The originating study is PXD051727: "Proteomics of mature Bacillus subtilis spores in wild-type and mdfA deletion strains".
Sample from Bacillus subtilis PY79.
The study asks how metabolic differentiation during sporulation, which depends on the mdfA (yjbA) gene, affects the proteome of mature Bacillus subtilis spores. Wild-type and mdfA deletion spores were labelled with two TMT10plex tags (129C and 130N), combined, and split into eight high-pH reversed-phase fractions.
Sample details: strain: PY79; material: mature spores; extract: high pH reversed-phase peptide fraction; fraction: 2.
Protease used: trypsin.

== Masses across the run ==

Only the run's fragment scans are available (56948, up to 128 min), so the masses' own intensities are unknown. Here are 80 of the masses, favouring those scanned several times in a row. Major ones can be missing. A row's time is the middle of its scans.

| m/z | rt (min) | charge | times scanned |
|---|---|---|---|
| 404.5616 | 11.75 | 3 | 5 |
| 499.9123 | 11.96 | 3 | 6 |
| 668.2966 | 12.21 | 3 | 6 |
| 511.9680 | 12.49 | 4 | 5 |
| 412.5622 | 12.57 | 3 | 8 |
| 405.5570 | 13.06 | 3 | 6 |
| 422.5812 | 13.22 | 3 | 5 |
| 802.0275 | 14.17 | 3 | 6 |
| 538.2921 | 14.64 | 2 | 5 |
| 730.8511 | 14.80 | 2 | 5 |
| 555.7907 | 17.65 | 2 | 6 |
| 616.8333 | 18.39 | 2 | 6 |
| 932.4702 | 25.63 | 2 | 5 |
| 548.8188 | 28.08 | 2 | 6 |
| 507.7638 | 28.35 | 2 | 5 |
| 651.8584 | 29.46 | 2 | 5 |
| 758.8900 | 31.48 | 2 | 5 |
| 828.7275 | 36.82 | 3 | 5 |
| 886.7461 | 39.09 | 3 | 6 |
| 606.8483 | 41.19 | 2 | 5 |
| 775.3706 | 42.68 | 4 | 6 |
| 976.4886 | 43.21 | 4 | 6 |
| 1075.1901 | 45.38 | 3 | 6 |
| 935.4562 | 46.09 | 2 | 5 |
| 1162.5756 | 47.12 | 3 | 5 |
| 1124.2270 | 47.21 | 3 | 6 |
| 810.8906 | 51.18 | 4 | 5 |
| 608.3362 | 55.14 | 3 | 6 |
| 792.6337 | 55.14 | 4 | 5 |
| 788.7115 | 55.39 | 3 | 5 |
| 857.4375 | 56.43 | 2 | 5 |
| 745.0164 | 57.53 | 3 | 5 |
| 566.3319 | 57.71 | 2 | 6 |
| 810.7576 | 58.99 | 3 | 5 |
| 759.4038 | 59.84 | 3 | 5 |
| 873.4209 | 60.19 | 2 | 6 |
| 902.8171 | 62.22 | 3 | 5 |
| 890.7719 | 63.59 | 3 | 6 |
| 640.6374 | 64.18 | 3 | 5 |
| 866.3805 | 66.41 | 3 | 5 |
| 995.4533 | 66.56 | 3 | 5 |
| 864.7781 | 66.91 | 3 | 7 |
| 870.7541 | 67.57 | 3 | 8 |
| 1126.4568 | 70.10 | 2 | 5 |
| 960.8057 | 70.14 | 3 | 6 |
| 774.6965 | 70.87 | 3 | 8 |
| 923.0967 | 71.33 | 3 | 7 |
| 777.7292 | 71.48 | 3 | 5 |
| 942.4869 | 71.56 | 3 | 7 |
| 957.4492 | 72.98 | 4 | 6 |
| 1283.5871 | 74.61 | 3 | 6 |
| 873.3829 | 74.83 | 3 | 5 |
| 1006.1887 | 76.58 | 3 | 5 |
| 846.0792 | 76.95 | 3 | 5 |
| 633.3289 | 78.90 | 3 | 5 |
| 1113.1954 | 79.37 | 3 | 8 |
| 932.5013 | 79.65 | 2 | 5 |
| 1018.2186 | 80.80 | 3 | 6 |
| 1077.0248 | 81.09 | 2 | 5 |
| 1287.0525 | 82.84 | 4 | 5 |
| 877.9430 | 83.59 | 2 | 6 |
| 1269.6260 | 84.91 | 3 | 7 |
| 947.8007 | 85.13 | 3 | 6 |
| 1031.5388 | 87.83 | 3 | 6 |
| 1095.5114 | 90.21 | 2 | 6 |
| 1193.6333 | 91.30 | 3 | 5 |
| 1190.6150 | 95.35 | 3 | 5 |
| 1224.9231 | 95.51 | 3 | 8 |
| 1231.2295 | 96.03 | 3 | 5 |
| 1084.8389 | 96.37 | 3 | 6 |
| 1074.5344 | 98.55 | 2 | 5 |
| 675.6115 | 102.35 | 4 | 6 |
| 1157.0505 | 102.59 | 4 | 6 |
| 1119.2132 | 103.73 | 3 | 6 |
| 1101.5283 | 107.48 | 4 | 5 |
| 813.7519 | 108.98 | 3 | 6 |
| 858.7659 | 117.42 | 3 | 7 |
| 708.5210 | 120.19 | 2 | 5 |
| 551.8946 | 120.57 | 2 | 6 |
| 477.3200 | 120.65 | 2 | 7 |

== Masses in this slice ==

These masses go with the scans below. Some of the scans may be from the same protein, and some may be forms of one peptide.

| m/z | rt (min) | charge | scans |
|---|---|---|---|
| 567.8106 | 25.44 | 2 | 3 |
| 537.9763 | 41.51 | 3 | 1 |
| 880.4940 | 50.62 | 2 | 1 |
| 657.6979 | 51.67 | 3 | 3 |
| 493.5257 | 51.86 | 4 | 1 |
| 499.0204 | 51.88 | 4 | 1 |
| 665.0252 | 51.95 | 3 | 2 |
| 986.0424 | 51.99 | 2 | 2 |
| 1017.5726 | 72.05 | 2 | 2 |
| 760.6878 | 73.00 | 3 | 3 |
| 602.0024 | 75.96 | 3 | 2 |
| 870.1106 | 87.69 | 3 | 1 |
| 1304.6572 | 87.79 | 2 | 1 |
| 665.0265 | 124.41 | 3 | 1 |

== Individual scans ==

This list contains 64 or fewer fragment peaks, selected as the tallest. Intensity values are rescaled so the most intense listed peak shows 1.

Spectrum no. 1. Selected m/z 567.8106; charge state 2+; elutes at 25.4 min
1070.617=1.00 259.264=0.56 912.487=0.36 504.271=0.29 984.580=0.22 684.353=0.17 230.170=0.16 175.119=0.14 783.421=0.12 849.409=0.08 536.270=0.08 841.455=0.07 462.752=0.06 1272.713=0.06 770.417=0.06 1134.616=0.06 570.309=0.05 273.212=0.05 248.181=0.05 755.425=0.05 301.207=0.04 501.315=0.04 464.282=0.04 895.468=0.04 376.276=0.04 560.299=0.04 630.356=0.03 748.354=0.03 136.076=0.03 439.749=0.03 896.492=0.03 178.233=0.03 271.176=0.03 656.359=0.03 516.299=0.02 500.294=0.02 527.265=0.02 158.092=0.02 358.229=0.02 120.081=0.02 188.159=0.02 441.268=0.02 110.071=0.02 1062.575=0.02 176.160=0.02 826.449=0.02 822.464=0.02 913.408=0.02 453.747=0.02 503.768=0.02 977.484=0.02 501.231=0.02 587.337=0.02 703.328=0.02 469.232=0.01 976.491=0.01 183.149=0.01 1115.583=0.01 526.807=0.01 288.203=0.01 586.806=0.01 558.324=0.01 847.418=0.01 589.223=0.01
ID: [+229.1629]-AGM[+15.9949]ENVLR
Assignment confidence: 90%
Runners-up: none
Source protein: DNA integrity scanning protein DisA (disA, P37573)
Assignments: y1-NH3 158.092 | y1 175.119 | tag ion 230.170 | y2-NH3 271.176 | a1 273.212 | y2 288.203 | b1 301.207 | b2 358.229 | b3-CH4SO 441.268 | y4 501.315 | b4-CH4SO 570.309 | y5 630.356 | b5-CH4SO 684.353 | b5 748.354 | y7-CH4SO 770.417 | b6-CH4SO 783.421 | b6 847.418 | prec 1134.616

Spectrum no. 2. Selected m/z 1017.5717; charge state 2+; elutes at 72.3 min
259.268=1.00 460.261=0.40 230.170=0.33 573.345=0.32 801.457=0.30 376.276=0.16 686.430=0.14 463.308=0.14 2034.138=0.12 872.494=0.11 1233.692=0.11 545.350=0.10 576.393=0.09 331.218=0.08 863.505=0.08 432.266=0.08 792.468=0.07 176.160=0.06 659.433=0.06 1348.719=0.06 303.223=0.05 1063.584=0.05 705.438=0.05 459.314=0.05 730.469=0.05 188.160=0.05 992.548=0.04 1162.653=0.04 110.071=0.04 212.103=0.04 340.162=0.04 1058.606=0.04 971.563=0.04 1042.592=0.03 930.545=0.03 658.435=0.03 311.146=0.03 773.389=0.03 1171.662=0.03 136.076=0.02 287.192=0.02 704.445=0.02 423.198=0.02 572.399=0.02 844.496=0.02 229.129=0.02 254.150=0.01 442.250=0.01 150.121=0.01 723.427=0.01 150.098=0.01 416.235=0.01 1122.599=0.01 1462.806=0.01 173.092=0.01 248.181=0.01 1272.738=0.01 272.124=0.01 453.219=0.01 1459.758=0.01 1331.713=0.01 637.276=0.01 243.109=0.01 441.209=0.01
ID: [+229.1629]-TELIN[+0.9840]AVAEASELSK[+229.1629]
Assignment confidence: 99%
Runners-up: none
Source protein: DNA-binding protein HU 1 (hbs, P08821)
Assignments: tag ion 230.170 | internal AEA 272.124 | a1 303.223 | b1 331.218 | y1 376.276 | a2 432.266 | b2-H2O 442.250 | b2 460.261 | y2 463.308 | a3 545.350 | b3 573.345 | y3 576.393 | a4 658.435 | b4 686.430 | y4 705.438 | y5 792.468 | b5 801.457 | a6 844.496 | y6 863.505 | b6 872.494 | b7 971.563 | y7 992.548 | b8 1042.592 | y8 1063.584 | y9 1162.653 | y10 1233.692 | y11 1348.719 | prec 2034.138

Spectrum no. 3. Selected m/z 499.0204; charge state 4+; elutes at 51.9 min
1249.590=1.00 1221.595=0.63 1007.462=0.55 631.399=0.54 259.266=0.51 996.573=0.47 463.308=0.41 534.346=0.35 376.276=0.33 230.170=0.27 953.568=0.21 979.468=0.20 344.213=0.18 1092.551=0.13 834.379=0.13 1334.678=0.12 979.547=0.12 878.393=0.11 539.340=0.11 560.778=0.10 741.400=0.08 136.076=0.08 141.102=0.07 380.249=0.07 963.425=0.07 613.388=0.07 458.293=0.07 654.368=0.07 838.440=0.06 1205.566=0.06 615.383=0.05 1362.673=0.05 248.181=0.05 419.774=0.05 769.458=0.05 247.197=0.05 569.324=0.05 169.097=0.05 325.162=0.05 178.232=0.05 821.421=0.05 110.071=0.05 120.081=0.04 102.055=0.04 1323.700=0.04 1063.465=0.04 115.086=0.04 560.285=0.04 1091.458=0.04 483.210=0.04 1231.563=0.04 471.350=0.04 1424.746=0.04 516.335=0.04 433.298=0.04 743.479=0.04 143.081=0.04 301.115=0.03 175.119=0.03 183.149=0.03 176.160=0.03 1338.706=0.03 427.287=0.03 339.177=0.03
ID: [+229.1629]-NPQTGEEIEIPASK[+229.1629] plus a sodium ion in place of a proton (+21.982 Da), site not determined
Assignment confidence: 90%
Runners-up: none
Source protein: DNA-binding protein HU 1 (hbs, P08821)
Assignments: Imm-E 102.055 | internal PA-CO 141.102 | internal PA 169.097 | tag ion 230.170 | b1 344.213 | y1 376.276 | y2 463.308 | y3-H2O 516.335 | y3 534.346 | b3 569.324 | y4-H2O 613.388 | y4 631.399 | a7 979.468 | b7 1007.462 | a9 1221.595 | b9 1249.590 | y10 1323.700 | a10 1334.678 | b10 1362.673 | y11 1424.746

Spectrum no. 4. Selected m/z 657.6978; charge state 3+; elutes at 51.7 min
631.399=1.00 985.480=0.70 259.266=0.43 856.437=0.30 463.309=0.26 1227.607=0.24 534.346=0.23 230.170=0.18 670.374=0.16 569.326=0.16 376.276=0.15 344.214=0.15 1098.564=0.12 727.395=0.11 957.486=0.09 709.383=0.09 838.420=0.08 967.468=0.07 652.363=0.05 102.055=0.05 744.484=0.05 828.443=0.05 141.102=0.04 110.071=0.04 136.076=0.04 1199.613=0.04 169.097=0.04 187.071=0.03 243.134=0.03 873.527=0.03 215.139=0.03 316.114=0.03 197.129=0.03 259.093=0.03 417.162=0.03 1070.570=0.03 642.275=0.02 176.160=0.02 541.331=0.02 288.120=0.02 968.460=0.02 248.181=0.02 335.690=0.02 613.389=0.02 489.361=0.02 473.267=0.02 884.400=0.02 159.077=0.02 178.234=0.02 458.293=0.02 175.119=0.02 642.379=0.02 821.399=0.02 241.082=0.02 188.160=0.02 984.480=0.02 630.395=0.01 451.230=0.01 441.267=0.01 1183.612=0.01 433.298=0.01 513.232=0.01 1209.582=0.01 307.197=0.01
Relative to scan 3, the neutral mass is about 21.98 Da lighter. Recurring here: that scan's b1, b3, y1, y2, y3 and y4. Moved by the same mass: that scan's b7 to 985.480, b9 to 1227.607.
ID: [+229.1629]-NPQTGEEIEIPASK[+229.1629]
Assignment confidence: 99%
Runners-up: none
Source protein: DNA-binding protein HU 1 (hbs, P08821)
Assignments: Imm-E 102.055 | internal PA-CO 141.102 | internal TG 159.077 | internal PA 169.097 | internal GE 187.071 | internal EI-CO 215.139 | tag ion 230.170 | internal EE-H2O 241.082 | internal EI 243.134 | internal EE 259.093 | internal TGE 288.120 | y4-H2O^2 307.197 | internal GEE 316.114 | b1 344.214 | y1 376.276 | internal TGEE 417.162 | b2 441.267 | y2 463.309 | internal PQTGE 513.232 | y3 534.346 | a3 541.331 | b3 569.326 | y4-H2O 613.389 | y4 631.399 | internal PQTGEE 642.275 | a4 642.379 | b4-H2O 652.363 | b4 670.374 | b5-H2O 709.383 | b5 727.395 | y5 744.484 | a6 828.443 | b6-H2O 838.420 | b6 856.437 | y6 873.527 | a7 957.486 | b7-H2O 967.468 | b7-NH3 968.460 | b7 985.480 | a8 1070.570 | b8 1098.564 | a9 1199.613 | b9 1227.607

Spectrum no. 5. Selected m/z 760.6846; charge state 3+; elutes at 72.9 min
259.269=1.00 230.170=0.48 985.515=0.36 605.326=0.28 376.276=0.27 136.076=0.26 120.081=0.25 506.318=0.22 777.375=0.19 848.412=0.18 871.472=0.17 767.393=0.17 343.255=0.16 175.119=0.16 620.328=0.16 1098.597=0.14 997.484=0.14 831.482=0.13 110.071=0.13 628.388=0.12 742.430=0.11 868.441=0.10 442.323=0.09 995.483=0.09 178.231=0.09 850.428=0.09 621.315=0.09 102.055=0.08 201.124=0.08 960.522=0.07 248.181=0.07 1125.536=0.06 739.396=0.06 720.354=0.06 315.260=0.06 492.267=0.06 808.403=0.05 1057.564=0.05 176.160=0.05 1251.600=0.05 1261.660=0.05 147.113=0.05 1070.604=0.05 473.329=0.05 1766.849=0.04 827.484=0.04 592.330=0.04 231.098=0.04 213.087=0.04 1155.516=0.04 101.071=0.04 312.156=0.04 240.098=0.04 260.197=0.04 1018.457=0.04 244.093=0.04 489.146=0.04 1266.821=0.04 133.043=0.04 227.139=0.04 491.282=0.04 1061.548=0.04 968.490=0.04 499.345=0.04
ID: [+229.1629]-FNEFTEQC[+57.0215]FAGN[+0.9840]SLTER
Assignment confidence: 99%
Runners-up: none
Source protein: Uncharacterized protein YurZ (yurZ, O32166)
Assignments: Imm-Q 101.071 | Imm-E 102.055 | Imm-F 120.081 | Imm-C(cam) 133.043 | y1 175.119 | tag ion 230.170 | internal AGN[+0.9840] 244.093 | b2 491.282 | a3 592.330 | y5 605.326 | b3 620.328 | y6 720.354 | a4 739.396 | b4 767.393 | y7 777.375 | y8 848.412 | b5-H2O 850.428 | b5 868.441 | y9 995.483 | b6 997.484 | b7 1125.536 | y10 1155.516

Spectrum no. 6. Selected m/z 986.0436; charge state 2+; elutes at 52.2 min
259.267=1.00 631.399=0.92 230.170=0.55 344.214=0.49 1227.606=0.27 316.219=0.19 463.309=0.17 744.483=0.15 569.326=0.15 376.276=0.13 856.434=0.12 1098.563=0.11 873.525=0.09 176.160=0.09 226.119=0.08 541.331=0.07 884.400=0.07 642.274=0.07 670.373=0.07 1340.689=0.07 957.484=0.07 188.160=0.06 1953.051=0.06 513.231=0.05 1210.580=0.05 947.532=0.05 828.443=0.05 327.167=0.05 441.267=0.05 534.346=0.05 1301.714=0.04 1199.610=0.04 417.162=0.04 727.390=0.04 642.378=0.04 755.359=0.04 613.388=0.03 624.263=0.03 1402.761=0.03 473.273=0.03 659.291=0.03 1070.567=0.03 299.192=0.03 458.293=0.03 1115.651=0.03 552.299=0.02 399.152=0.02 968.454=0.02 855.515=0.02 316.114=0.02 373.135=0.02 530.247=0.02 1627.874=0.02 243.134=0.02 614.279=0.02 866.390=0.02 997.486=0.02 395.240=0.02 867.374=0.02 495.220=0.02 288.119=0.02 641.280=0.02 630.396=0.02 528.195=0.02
Same neutral mass as scan 4, at another charge. Recurring here: scan 4's b8, b9, y1, y2, y3, y4, y5 and y6.
ID: [+229.1629]-NPQTGEEIEIPASK[+229.1629]
Assignment confidence: 99%
Runners-up: none
Source protein: DNA-binding protein HU 1 (hbs, P08821)
Assignments: internal PQ 226.119 | tag ion 230.170 | internal EI 243.134 | internal TGE 288.119 | internal GEE 316.114 | a1 316.219 | internal PQT 327.167 | b1 344.214 | y1 376.276 | internal TGEE 417.162 | b2 441.267 | y2 463.309 | internal PQTGE 513.231 | y3 534.346 | a3 541.331 | b3-NH3 552.299 | b3 569.326 | y4-H2O 613.388 | y4 631.399 | internal PQTGEE 642.274 | a4 642.378 | b4 670.373 | b5 727.390 | y5 744.483 | a6 828.443 | y6-H2O 855.515 | b6 856.434 | y6 873.525 | b7-NH3 968.454 | a8 1070.567 | b8 1098.563 | y8 1115.651 | a9 1199.610 | b9-NH3 1210.580 | b9 1227.606 | y10 1301.714 | b10 1340.689 | y11 1402.761 | y13 1627.874

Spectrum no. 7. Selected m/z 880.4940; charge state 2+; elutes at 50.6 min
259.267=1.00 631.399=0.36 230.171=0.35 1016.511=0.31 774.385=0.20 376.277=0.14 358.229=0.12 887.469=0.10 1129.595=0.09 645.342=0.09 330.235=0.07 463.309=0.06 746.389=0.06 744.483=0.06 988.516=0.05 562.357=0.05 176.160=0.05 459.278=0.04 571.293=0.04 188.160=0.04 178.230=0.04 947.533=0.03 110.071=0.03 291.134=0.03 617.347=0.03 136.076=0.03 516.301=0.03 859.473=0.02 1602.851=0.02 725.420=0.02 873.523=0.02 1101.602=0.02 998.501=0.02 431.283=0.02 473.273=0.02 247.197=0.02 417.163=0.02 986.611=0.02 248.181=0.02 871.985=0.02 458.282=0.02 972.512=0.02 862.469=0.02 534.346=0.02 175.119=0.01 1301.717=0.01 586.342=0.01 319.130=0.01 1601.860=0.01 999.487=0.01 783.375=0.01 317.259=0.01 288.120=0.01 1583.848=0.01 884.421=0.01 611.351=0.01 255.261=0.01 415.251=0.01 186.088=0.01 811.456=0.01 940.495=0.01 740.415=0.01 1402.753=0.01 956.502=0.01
Against scan 4, this peptide measures about 211.10 Da lighter. The peaks in common include scan 4's y1, y2, y3, y4, y5 and y6. Shifted by that mass: that scan's b3 to 358.229 (b1 here), b4 to 459.278 (b2 here), b5 to 516.301 (b3 here), b6 to 645.342 (b4 here), b7 to 774.385 (b5 here).
ID: [+229.1629]-QTGEEIEIPASK[+229.1629]
Assignment confidence: 99%
Runners-up: none
Source protein: DNA-binding protein HU 1 (hbs, P08821)
Assignments: tag ion 230.171 | internal TGE 288.120 | a1 330.235 | b1 358.229 | y1 376.277 | internal TGEE 417.163 | a2 431.283 | b2 459.278 | y2 463.309 | b3 516.301 | y3 534.346 | a4 617.347 | y4 631.399 | b4 645.342 | y5 744.483 | a5 746.389 | b5 774.385 | a6 859.473 | prec-NH3^2 871.985 | y6 873.523 | b6 887.469 | y7 986.611 | a7 988.516 | b7-H2O 998.501 | b7-NH3 999.487 | b7 1016.511 | a8 1101.602 | b8 1129.595 | y10 1301.717 | y11 1402.753

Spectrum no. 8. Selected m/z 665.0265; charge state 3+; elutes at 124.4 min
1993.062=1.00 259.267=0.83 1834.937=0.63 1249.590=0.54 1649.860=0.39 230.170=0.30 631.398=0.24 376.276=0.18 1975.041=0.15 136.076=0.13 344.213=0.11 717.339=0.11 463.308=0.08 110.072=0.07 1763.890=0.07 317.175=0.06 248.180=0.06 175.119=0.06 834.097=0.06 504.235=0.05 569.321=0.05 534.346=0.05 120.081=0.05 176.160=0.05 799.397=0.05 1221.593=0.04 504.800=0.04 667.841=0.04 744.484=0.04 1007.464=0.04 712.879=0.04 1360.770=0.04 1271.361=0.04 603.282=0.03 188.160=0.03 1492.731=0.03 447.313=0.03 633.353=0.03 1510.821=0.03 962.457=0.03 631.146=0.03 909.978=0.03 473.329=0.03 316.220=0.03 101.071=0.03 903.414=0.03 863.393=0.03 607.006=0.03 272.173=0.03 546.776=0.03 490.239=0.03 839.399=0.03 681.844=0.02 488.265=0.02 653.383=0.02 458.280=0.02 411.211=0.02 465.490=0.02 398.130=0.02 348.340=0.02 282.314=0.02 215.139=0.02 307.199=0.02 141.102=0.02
The same neutral mass as scan 3, at another charge, but 73 min later. Recurring here: that scan's b1, b3, b7, b9, y1, y2, y3 and y4.
ID: [+229.1629]-NPQTGEEIEIPASK[+229.1629] and a sodium ion in place of a proton (+21.982 Da), position not fixed by the fragments
Assignment confidence: 90%
Runners-up: none
Source protein: DNA-binding protein HU 1 (hbs, P08821)
Assignments: Imm-Q 101.071 | tag ion 230.170 | y4-H2O^2 307.199 | a1 316.220 | b1 344.213 | y1 376.276 | y2 463.308 | y3 534.346 | b3 569.321 | y4 631.398 | y11^2 712.879 | y5 744.484 | b7 1007.464 | a9 1221.593 | b9 1249.590 | y13 1649.860 | prec 1993.062

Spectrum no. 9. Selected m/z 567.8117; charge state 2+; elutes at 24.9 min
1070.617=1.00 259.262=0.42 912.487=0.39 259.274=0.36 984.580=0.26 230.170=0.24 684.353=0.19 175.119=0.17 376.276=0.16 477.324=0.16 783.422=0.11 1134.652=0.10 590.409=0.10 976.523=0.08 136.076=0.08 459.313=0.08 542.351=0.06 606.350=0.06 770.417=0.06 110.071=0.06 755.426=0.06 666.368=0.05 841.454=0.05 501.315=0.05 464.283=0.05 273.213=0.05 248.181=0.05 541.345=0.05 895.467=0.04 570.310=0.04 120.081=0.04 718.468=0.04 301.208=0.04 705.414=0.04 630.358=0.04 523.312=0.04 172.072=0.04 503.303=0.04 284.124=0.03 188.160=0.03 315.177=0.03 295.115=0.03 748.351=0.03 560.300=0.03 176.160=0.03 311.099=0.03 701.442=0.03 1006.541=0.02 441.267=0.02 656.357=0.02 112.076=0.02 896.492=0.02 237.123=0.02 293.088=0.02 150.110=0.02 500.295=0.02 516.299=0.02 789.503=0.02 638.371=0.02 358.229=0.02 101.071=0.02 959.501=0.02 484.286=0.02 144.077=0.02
The same precursor as scan 1. Recurring here: that scan's b1, b2, b5, y1, y4 and y5.
ID: [+229.1629]-AGM[+15.9949]ENVLR
Assignment confidence: 90%
Runners-up: none
Source protein: DNA integrity scanning protein DisA (disA, P37573)
Assignments: y1 175.119 | tag ion 230.170 | a1 273.213 | b1 301.208 | b2 358.229 | b3-CH4SO 441.267 | y4-NH3 484.286 | y4 501.315 | b4-CH4SO 570.310 | y5 630.358 | b5-CH4SO 684.353 | b5 748.351 | y7-CH4SO 770.417 | b6-CH4SO 783.422

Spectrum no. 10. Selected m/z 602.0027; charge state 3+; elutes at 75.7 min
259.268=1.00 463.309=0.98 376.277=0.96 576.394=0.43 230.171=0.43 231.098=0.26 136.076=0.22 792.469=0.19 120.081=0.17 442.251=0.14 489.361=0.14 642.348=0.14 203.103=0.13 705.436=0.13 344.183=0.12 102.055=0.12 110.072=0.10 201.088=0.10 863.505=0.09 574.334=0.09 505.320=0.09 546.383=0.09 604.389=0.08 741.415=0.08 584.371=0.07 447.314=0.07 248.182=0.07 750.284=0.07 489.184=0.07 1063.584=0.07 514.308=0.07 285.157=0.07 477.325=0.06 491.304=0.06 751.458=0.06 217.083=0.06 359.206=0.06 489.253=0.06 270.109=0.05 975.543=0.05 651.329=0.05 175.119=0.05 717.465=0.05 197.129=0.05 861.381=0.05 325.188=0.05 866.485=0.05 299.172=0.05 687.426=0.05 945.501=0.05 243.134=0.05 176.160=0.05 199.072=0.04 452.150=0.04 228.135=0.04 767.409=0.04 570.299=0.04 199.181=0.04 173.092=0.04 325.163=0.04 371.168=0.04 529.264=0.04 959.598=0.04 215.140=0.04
Compared with scan 2, the neutral mass is about 230.14 Da lighter. The peaks in common include that scan's y1, y2, y3, y4, y5, y6 and y8. Moved by the same mass: that scan's b6 to 642.348, b7 to 741.415.
ID: TELINAVAEASELSK[+229.1629]
Assignment confidence: 99%
Runners-up: none
Source protein: DNA-binding protein HU 1 (hbs, P08821)
Assignments: Imm-E 102.055 | internal AE-CO 173.092 | internal SE-H2O 199.072 | internal AE 201.088 | a2 203.103 | internal EL-CO 215.140 | internal SE 217.083 | internal IN 228.135 | tag ion 230.171 | b2 231.098 | internal EL 243.134 | internal NAV 285.157 | internal INA 299.172 | b3 344.183 | y1 376.277 | y2 463.309 | y3 576.394 | b6 642.348 | y4-H2O 687.426 | y4 705.436 | b7 741.415 | y5 792.469 | y6 863.505 | y8 1063.584

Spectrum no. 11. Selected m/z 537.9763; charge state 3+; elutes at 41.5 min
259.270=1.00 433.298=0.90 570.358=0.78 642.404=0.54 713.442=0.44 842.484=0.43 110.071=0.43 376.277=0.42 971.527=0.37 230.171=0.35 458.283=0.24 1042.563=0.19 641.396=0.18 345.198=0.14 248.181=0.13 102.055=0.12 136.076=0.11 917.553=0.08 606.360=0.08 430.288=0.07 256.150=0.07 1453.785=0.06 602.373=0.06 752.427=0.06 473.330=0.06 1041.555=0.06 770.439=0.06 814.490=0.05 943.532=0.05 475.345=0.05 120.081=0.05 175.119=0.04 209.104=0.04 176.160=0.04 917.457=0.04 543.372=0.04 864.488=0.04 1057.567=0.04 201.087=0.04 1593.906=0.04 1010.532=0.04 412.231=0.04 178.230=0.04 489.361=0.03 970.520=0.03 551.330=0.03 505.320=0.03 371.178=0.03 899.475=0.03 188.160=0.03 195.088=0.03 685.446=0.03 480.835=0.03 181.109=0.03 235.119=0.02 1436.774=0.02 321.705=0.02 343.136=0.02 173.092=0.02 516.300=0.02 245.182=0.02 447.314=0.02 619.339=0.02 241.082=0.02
ID: [+229.1629]-DIIAAEEAHGK[+229.1629]
Assignment confidence: 99%
Runners-up: none
Source protein: Uncharacterized protein YoyE (yoyE, C0H432)
Assignments: Imm-E 102.055 | Imm-H 110.071 | internal AE-CO 173.092 | internal AH-CO 181.109 | internal HG 195.088 | internal AE 201.087 | internal AH 209.104 | tag ion 230.171 | b1 345.198 | y1 376.277 | a2 430.288 | y2 433.298 | b2 458.283 | a3 543.372 | y3 570.358 | y4 641.396 | b4 642.404 | a5 685.446 | b5 713.442 | y5-H2O 752.427 | y5 770.439 | a6 814.490 | b6 842.484 | y6 899.475 | a7 943.532 | y7 970.520 | b7 971.527 | y8 1041.555 | b8 1042.563

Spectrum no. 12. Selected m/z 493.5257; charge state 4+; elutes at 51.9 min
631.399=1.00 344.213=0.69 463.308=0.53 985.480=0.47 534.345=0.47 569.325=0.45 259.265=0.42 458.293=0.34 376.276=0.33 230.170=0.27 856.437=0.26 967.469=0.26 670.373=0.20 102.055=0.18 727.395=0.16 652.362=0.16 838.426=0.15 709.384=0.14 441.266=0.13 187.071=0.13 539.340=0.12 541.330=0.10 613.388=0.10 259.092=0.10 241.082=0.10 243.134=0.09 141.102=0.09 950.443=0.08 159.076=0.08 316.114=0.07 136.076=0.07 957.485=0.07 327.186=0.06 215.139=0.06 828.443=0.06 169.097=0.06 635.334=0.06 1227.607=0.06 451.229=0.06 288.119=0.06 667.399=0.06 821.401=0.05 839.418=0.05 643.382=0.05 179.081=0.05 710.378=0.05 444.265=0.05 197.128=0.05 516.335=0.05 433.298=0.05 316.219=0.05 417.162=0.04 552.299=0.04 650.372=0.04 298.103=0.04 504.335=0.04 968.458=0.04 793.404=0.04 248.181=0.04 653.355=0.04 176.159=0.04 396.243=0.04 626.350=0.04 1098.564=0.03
Same neutral mass as scan 6, at another charge and at about the same time. The peaks in common include that scan's b5, b6, b8, b9, y1, y2, y3 and y4.
ID: [+229.1629]-NPQTGEEIEIPASK[+229.1629]
Assignment confidence: 99%
Runners-up: none
Source protein: DNA-binding protein HU 1 (hbs, P08821)
Assignments: Imm-E 102.055 | internal PA-CO 141.102 | internal TG 159.076 | internal PA 169.097 | internal GE 187.071 | internal EI-CO 215.139 | tag ion 230.170 | internal EE-H2O 241.082 | internal EI 243.134 | internal EE 259.092 | internal TGE 288.119 | internal GEE-H2O 298.103 | internal GEE 316.114 | a1 316.219 | b1 344.213 | y1 376.276 | internal TGEE 417.162 | b2 441.266 | y2 463.308 | y3-H2O 516.335 | y3 534.345 | a3 541.330 | b3-NH3 552.299 | b3 569.325 | y4-H2O 613.388 | y4 631.399 | b4-H2O 652.362 | b4 670.373 | b5-H2O 709.384 | b5 727.395 | a6 828.443 | b6-H2O 838.426 | b6-NH3 839.418 | b6 856.437 | a7 957.485 | b7-H2O 967.469 | b7-NH3 968.458 | b7 985.480 | b8 1098.564 | b9 1227.607

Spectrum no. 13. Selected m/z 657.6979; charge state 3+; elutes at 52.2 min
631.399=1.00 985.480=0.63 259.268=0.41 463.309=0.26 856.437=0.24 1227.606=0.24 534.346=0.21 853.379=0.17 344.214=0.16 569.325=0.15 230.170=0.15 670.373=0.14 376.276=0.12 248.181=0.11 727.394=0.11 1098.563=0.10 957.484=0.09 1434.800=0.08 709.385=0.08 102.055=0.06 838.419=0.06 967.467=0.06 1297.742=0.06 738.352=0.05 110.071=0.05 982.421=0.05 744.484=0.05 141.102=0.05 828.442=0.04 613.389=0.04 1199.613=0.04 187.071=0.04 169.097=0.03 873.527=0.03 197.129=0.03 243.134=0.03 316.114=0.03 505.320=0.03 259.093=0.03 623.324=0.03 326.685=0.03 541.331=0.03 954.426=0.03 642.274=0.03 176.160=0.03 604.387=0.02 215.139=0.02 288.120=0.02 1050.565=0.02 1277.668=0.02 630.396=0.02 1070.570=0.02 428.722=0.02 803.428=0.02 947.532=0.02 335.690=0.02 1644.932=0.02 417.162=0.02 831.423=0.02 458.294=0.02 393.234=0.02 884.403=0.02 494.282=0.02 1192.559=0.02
Same precursor as scan 4. The peaks in common include that scan's b8, b9, y1, y2, y3, y4, y5 and y6.
ID: [+229.1629]-NPQTGEEIEIPASK[+229.1629]
Assignment confidence: 99%
Runners-up: none
Source protein: DNA-binding protein HU 1 (hbs, P08821)
Assignments: Imm-E 102.055 | internal PA-CO 141.102 | internal PA 169.097 | internal GE 187.071 | internal EI-CO 215.139 | tag ion 230.170 | internal EI 243.134 | internal EE 259.093 | internal TGE 288.120 | internal GEE 316.114 | b1 344.214 | y1 376.276 | internal TGEE 417.162 | y2 463.309 | y3 534.346 | a3 541.331 | b3 569.325 | y4-H2O 613.389 | y4 631.399 | internal PQTGEE 642.274 | b4 670.373 | b5-H2O 709.385 | b5 727.394 | y5 744.484 | a6 828.442 | b6-H2O 838.419 | b6 856.437 | y6 873.527 | a7 957.484 | b7-H2O 967.467 | b7 985.480 | a8 1070.570 | b8 1098.563 | a9 1199.613 | b9 1227.606

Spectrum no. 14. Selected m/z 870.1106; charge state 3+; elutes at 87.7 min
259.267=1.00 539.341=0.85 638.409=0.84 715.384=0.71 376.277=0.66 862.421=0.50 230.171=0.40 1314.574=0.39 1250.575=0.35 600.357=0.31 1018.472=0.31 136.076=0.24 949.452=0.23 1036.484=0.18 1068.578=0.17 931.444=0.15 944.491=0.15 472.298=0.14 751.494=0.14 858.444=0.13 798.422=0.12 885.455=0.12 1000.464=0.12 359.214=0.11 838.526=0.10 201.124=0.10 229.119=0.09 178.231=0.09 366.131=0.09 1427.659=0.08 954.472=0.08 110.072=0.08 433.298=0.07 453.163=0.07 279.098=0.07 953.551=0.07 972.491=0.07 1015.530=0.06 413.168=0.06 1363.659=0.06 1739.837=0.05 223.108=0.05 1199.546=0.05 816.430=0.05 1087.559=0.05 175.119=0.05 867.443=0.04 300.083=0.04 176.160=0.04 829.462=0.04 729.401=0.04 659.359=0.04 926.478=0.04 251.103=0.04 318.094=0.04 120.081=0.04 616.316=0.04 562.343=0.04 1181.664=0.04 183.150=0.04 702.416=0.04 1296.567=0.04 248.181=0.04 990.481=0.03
ID: [+229.1629]-ELQDM[+15.9949]SSYDLLDDSIVYK[+229.1629]
Assignment confidence: 99%
Runners-up: none
Source protein: DNA integrity scanning protein DisA (disA, P37573)
Assignments: Imm-Y 136.076 | internal SI 201.124 | internal SY-CO 223.108 | internal DL 229.119 | tag ion 230.171 | internal SY 251.103 | internal YD 279.098 | internal DDS-H2O 300.083 | internal DDS 318.094 | b1 359.214 | internal SYD 366.131 | y1 376.277 | internal SSYD 453.163 | b2 472.298 | y2 539.341 | b3 600.357 | y3 638.409 | b4 715.384 | y4 751.494 | b5-CH4SO 798.422 | y5 838.526 | b5 862.421 | b6-CH4SO 885.455 | b6-H2O 931.444 | b6 949.452 | y6 953.551 | b7-CH4SO 972.491 | b7-H2O 1018.472 | b7 1036.484 | y7 1068.578 | y8 1181.664 | b8 1199.546 | b9-CH4SO 1250.575 | b9-H2O 1296.567 | b9 1314.574 | b10-CH4SO 1363.659 | b10 1427.659
Likely co-fragmented peptide: [+229.1629]-TADAAGLDAVVLGDGTADAFNGK[+229.1629] (3+, m/z 869.79): y2 433.298 | b5 659.359 | b7 829.462 | b8 944.491 | b9 1015.530

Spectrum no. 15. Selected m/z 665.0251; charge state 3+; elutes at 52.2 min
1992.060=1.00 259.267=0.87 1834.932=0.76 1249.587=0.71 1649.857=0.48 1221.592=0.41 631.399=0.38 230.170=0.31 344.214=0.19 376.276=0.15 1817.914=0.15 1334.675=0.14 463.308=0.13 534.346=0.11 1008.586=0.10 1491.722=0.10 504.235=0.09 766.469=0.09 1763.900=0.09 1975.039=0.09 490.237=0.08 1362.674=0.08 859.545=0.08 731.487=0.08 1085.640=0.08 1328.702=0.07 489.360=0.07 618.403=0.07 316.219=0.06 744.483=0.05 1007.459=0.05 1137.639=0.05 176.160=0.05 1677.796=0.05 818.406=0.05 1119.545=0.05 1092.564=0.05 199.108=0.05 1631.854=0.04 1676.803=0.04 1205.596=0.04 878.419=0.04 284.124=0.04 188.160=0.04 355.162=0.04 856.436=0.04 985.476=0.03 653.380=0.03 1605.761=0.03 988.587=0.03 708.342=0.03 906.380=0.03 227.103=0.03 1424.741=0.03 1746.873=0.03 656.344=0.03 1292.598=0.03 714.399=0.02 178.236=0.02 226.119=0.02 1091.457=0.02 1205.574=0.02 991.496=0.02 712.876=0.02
The same neutral mass as scan 3, in a different charge state and at about the same time. Recurring here: scan 3's b7, b9, b10, y1, y2, y3, y4 and y11.
ID: [+229.1629]-NPQTGEEIEIPASK[+229.1629] plus a sodium ion in place of a proton (+21.982 Da), site not determined
Assignment confidence: 90%
Runners-up: none
Source protein: DNA-binding protein HU 1 (hbs, P08821)
Assignments: tag ion 230.170 | a1 316.219 | b1 344.214 | y1 376.276 | y2 463.308 | y3 534.346 | y4 631.399 | y11^2 712.876 | y5 744.483 | b6 856.436 | b7 1007.459 | y8 1137.639 | a9 1221.592 | b9 1249.587 | a10 1334.675 | b10 1362.674 | y11 1424.741 | y13-H2O 1631.854 | y13 1649.857

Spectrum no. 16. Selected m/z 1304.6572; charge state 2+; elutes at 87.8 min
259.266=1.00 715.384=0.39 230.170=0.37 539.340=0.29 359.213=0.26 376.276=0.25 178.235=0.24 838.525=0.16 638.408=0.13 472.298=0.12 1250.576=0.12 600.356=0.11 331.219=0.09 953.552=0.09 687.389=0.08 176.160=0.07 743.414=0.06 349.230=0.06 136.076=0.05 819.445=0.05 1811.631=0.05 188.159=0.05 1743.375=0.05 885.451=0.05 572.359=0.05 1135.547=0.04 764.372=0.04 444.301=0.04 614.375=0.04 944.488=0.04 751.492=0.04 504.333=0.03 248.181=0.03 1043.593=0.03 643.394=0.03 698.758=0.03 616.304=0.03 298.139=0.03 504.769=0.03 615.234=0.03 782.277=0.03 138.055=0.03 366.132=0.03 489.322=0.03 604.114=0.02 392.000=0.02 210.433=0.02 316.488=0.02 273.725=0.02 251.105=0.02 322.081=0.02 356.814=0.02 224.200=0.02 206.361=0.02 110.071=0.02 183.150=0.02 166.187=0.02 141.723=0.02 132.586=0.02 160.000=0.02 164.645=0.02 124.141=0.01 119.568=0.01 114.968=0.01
The same neutral mass as scan 14, at another charge and at about the same time. Recurring here: that scan's b3, b4, y1, y2, y3, y4, y5 and y6.
ID: [+229.1629]-ELQDM[+15.9949]SSYDLLDDSIVYK[+229.1629]
Assignment confidence: 99%
Runners-up: none
Source protein: DNA integrity scanning protein DisA (disA, P37573)
Assignments: Imm-Y 136.076 | tag ion 230.170 | a1 331.219 | b1 359.213 | internal SYD 366.132 | y1 376.276 | a2 444.301 | b2 472.298 | y2 539.340 | a3 572.359 | b3 600.356 | y3 638.408 | a4 687.389 | b4 715.384 | y4 751.492 | y5 838.525 | b6-CH4SO 885.451 | y6 953.552 | b8-CH4SO 1135.547 | b9-CH4SO 1250.576

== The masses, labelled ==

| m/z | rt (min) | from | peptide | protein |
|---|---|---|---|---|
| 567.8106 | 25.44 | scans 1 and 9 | [+229.1629]-AGM[+15.9949]ENVLR | disA |
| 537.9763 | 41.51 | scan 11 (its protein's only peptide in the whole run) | [+229.1629]-DIIAAEEAHGK[+229.1629] | yoyE (rests on one peptide) |
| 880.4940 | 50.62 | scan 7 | [+229.1629]-QTGEEIEIPASK[+229.1629] | hbs |
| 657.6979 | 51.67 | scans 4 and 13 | [+229.1629]-NPQTGEEIEIPASK[+229.1629] | hbs |
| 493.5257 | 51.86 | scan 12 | [+229.1629]-NPQTGEEIEIPASK[+229.1629] | hbs |
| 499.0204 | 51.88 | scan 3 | [+229.1629]-NPQTGEEIEIPASK[+229.1629] + a sodium ion in place of a proton (+21.982 Da) (site open) | hbs |
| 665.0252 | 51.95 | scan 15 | [+229.1629]-NPQTGEEIEIPASK[+229.1629] and a sodium ion in place of a proton (+21.982 Da), position not fixed by the fragments | hbs |
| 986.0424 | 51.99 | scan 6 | [+229.1629]-NPQTGEEIEIPASK[+229.1629] | hbs |
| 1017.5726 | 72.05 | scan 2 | [+229.1629]-TELIN[+0.9840]AVAEASELSK[+229.1629] | hbs |
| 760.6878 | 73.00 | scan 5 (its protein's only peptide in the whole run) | [+229.1629]-FNEFTEQC[+57.0215]FAGN[+0.9840]SLTER | yurZ (rests on one peptide) |
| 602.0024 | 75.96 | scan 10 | TELINAVAEASELSK[+229.1629] | hbs |
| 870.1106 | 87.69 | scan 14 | [+229.1629]-ELQDM[+15.9949]SSYDLLDDSIVYK[+229.1629] | disA |
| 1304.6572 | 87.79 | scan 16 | [+229.1629]-ELQDM[+15.9949]SSYDLLDDSIVYK[+229.1629] | disA |
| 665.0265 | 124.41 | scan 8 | [+229.1629]-NPQTGEEIEIPASK[+229.1629], carrying a sodium ion in place of a proton (+21.982 Da) at an undetermined site | hbs |

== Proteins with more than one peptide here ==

- Scans 1, 9, 14 and 16: 2 peptides of DNA integrity scanning protein DisA (disA, P37573). These scans cover residues 29-36 and 258-275 of its 360 residues.
- Scans 2, 3, 4, 6, 7, 8, 10, 12, 13 and 15: 3 peptides of DNA-binding protein HU 1 (hbs, P08821). These scans cover residues 4-18 and 62-75 of its 92 residues.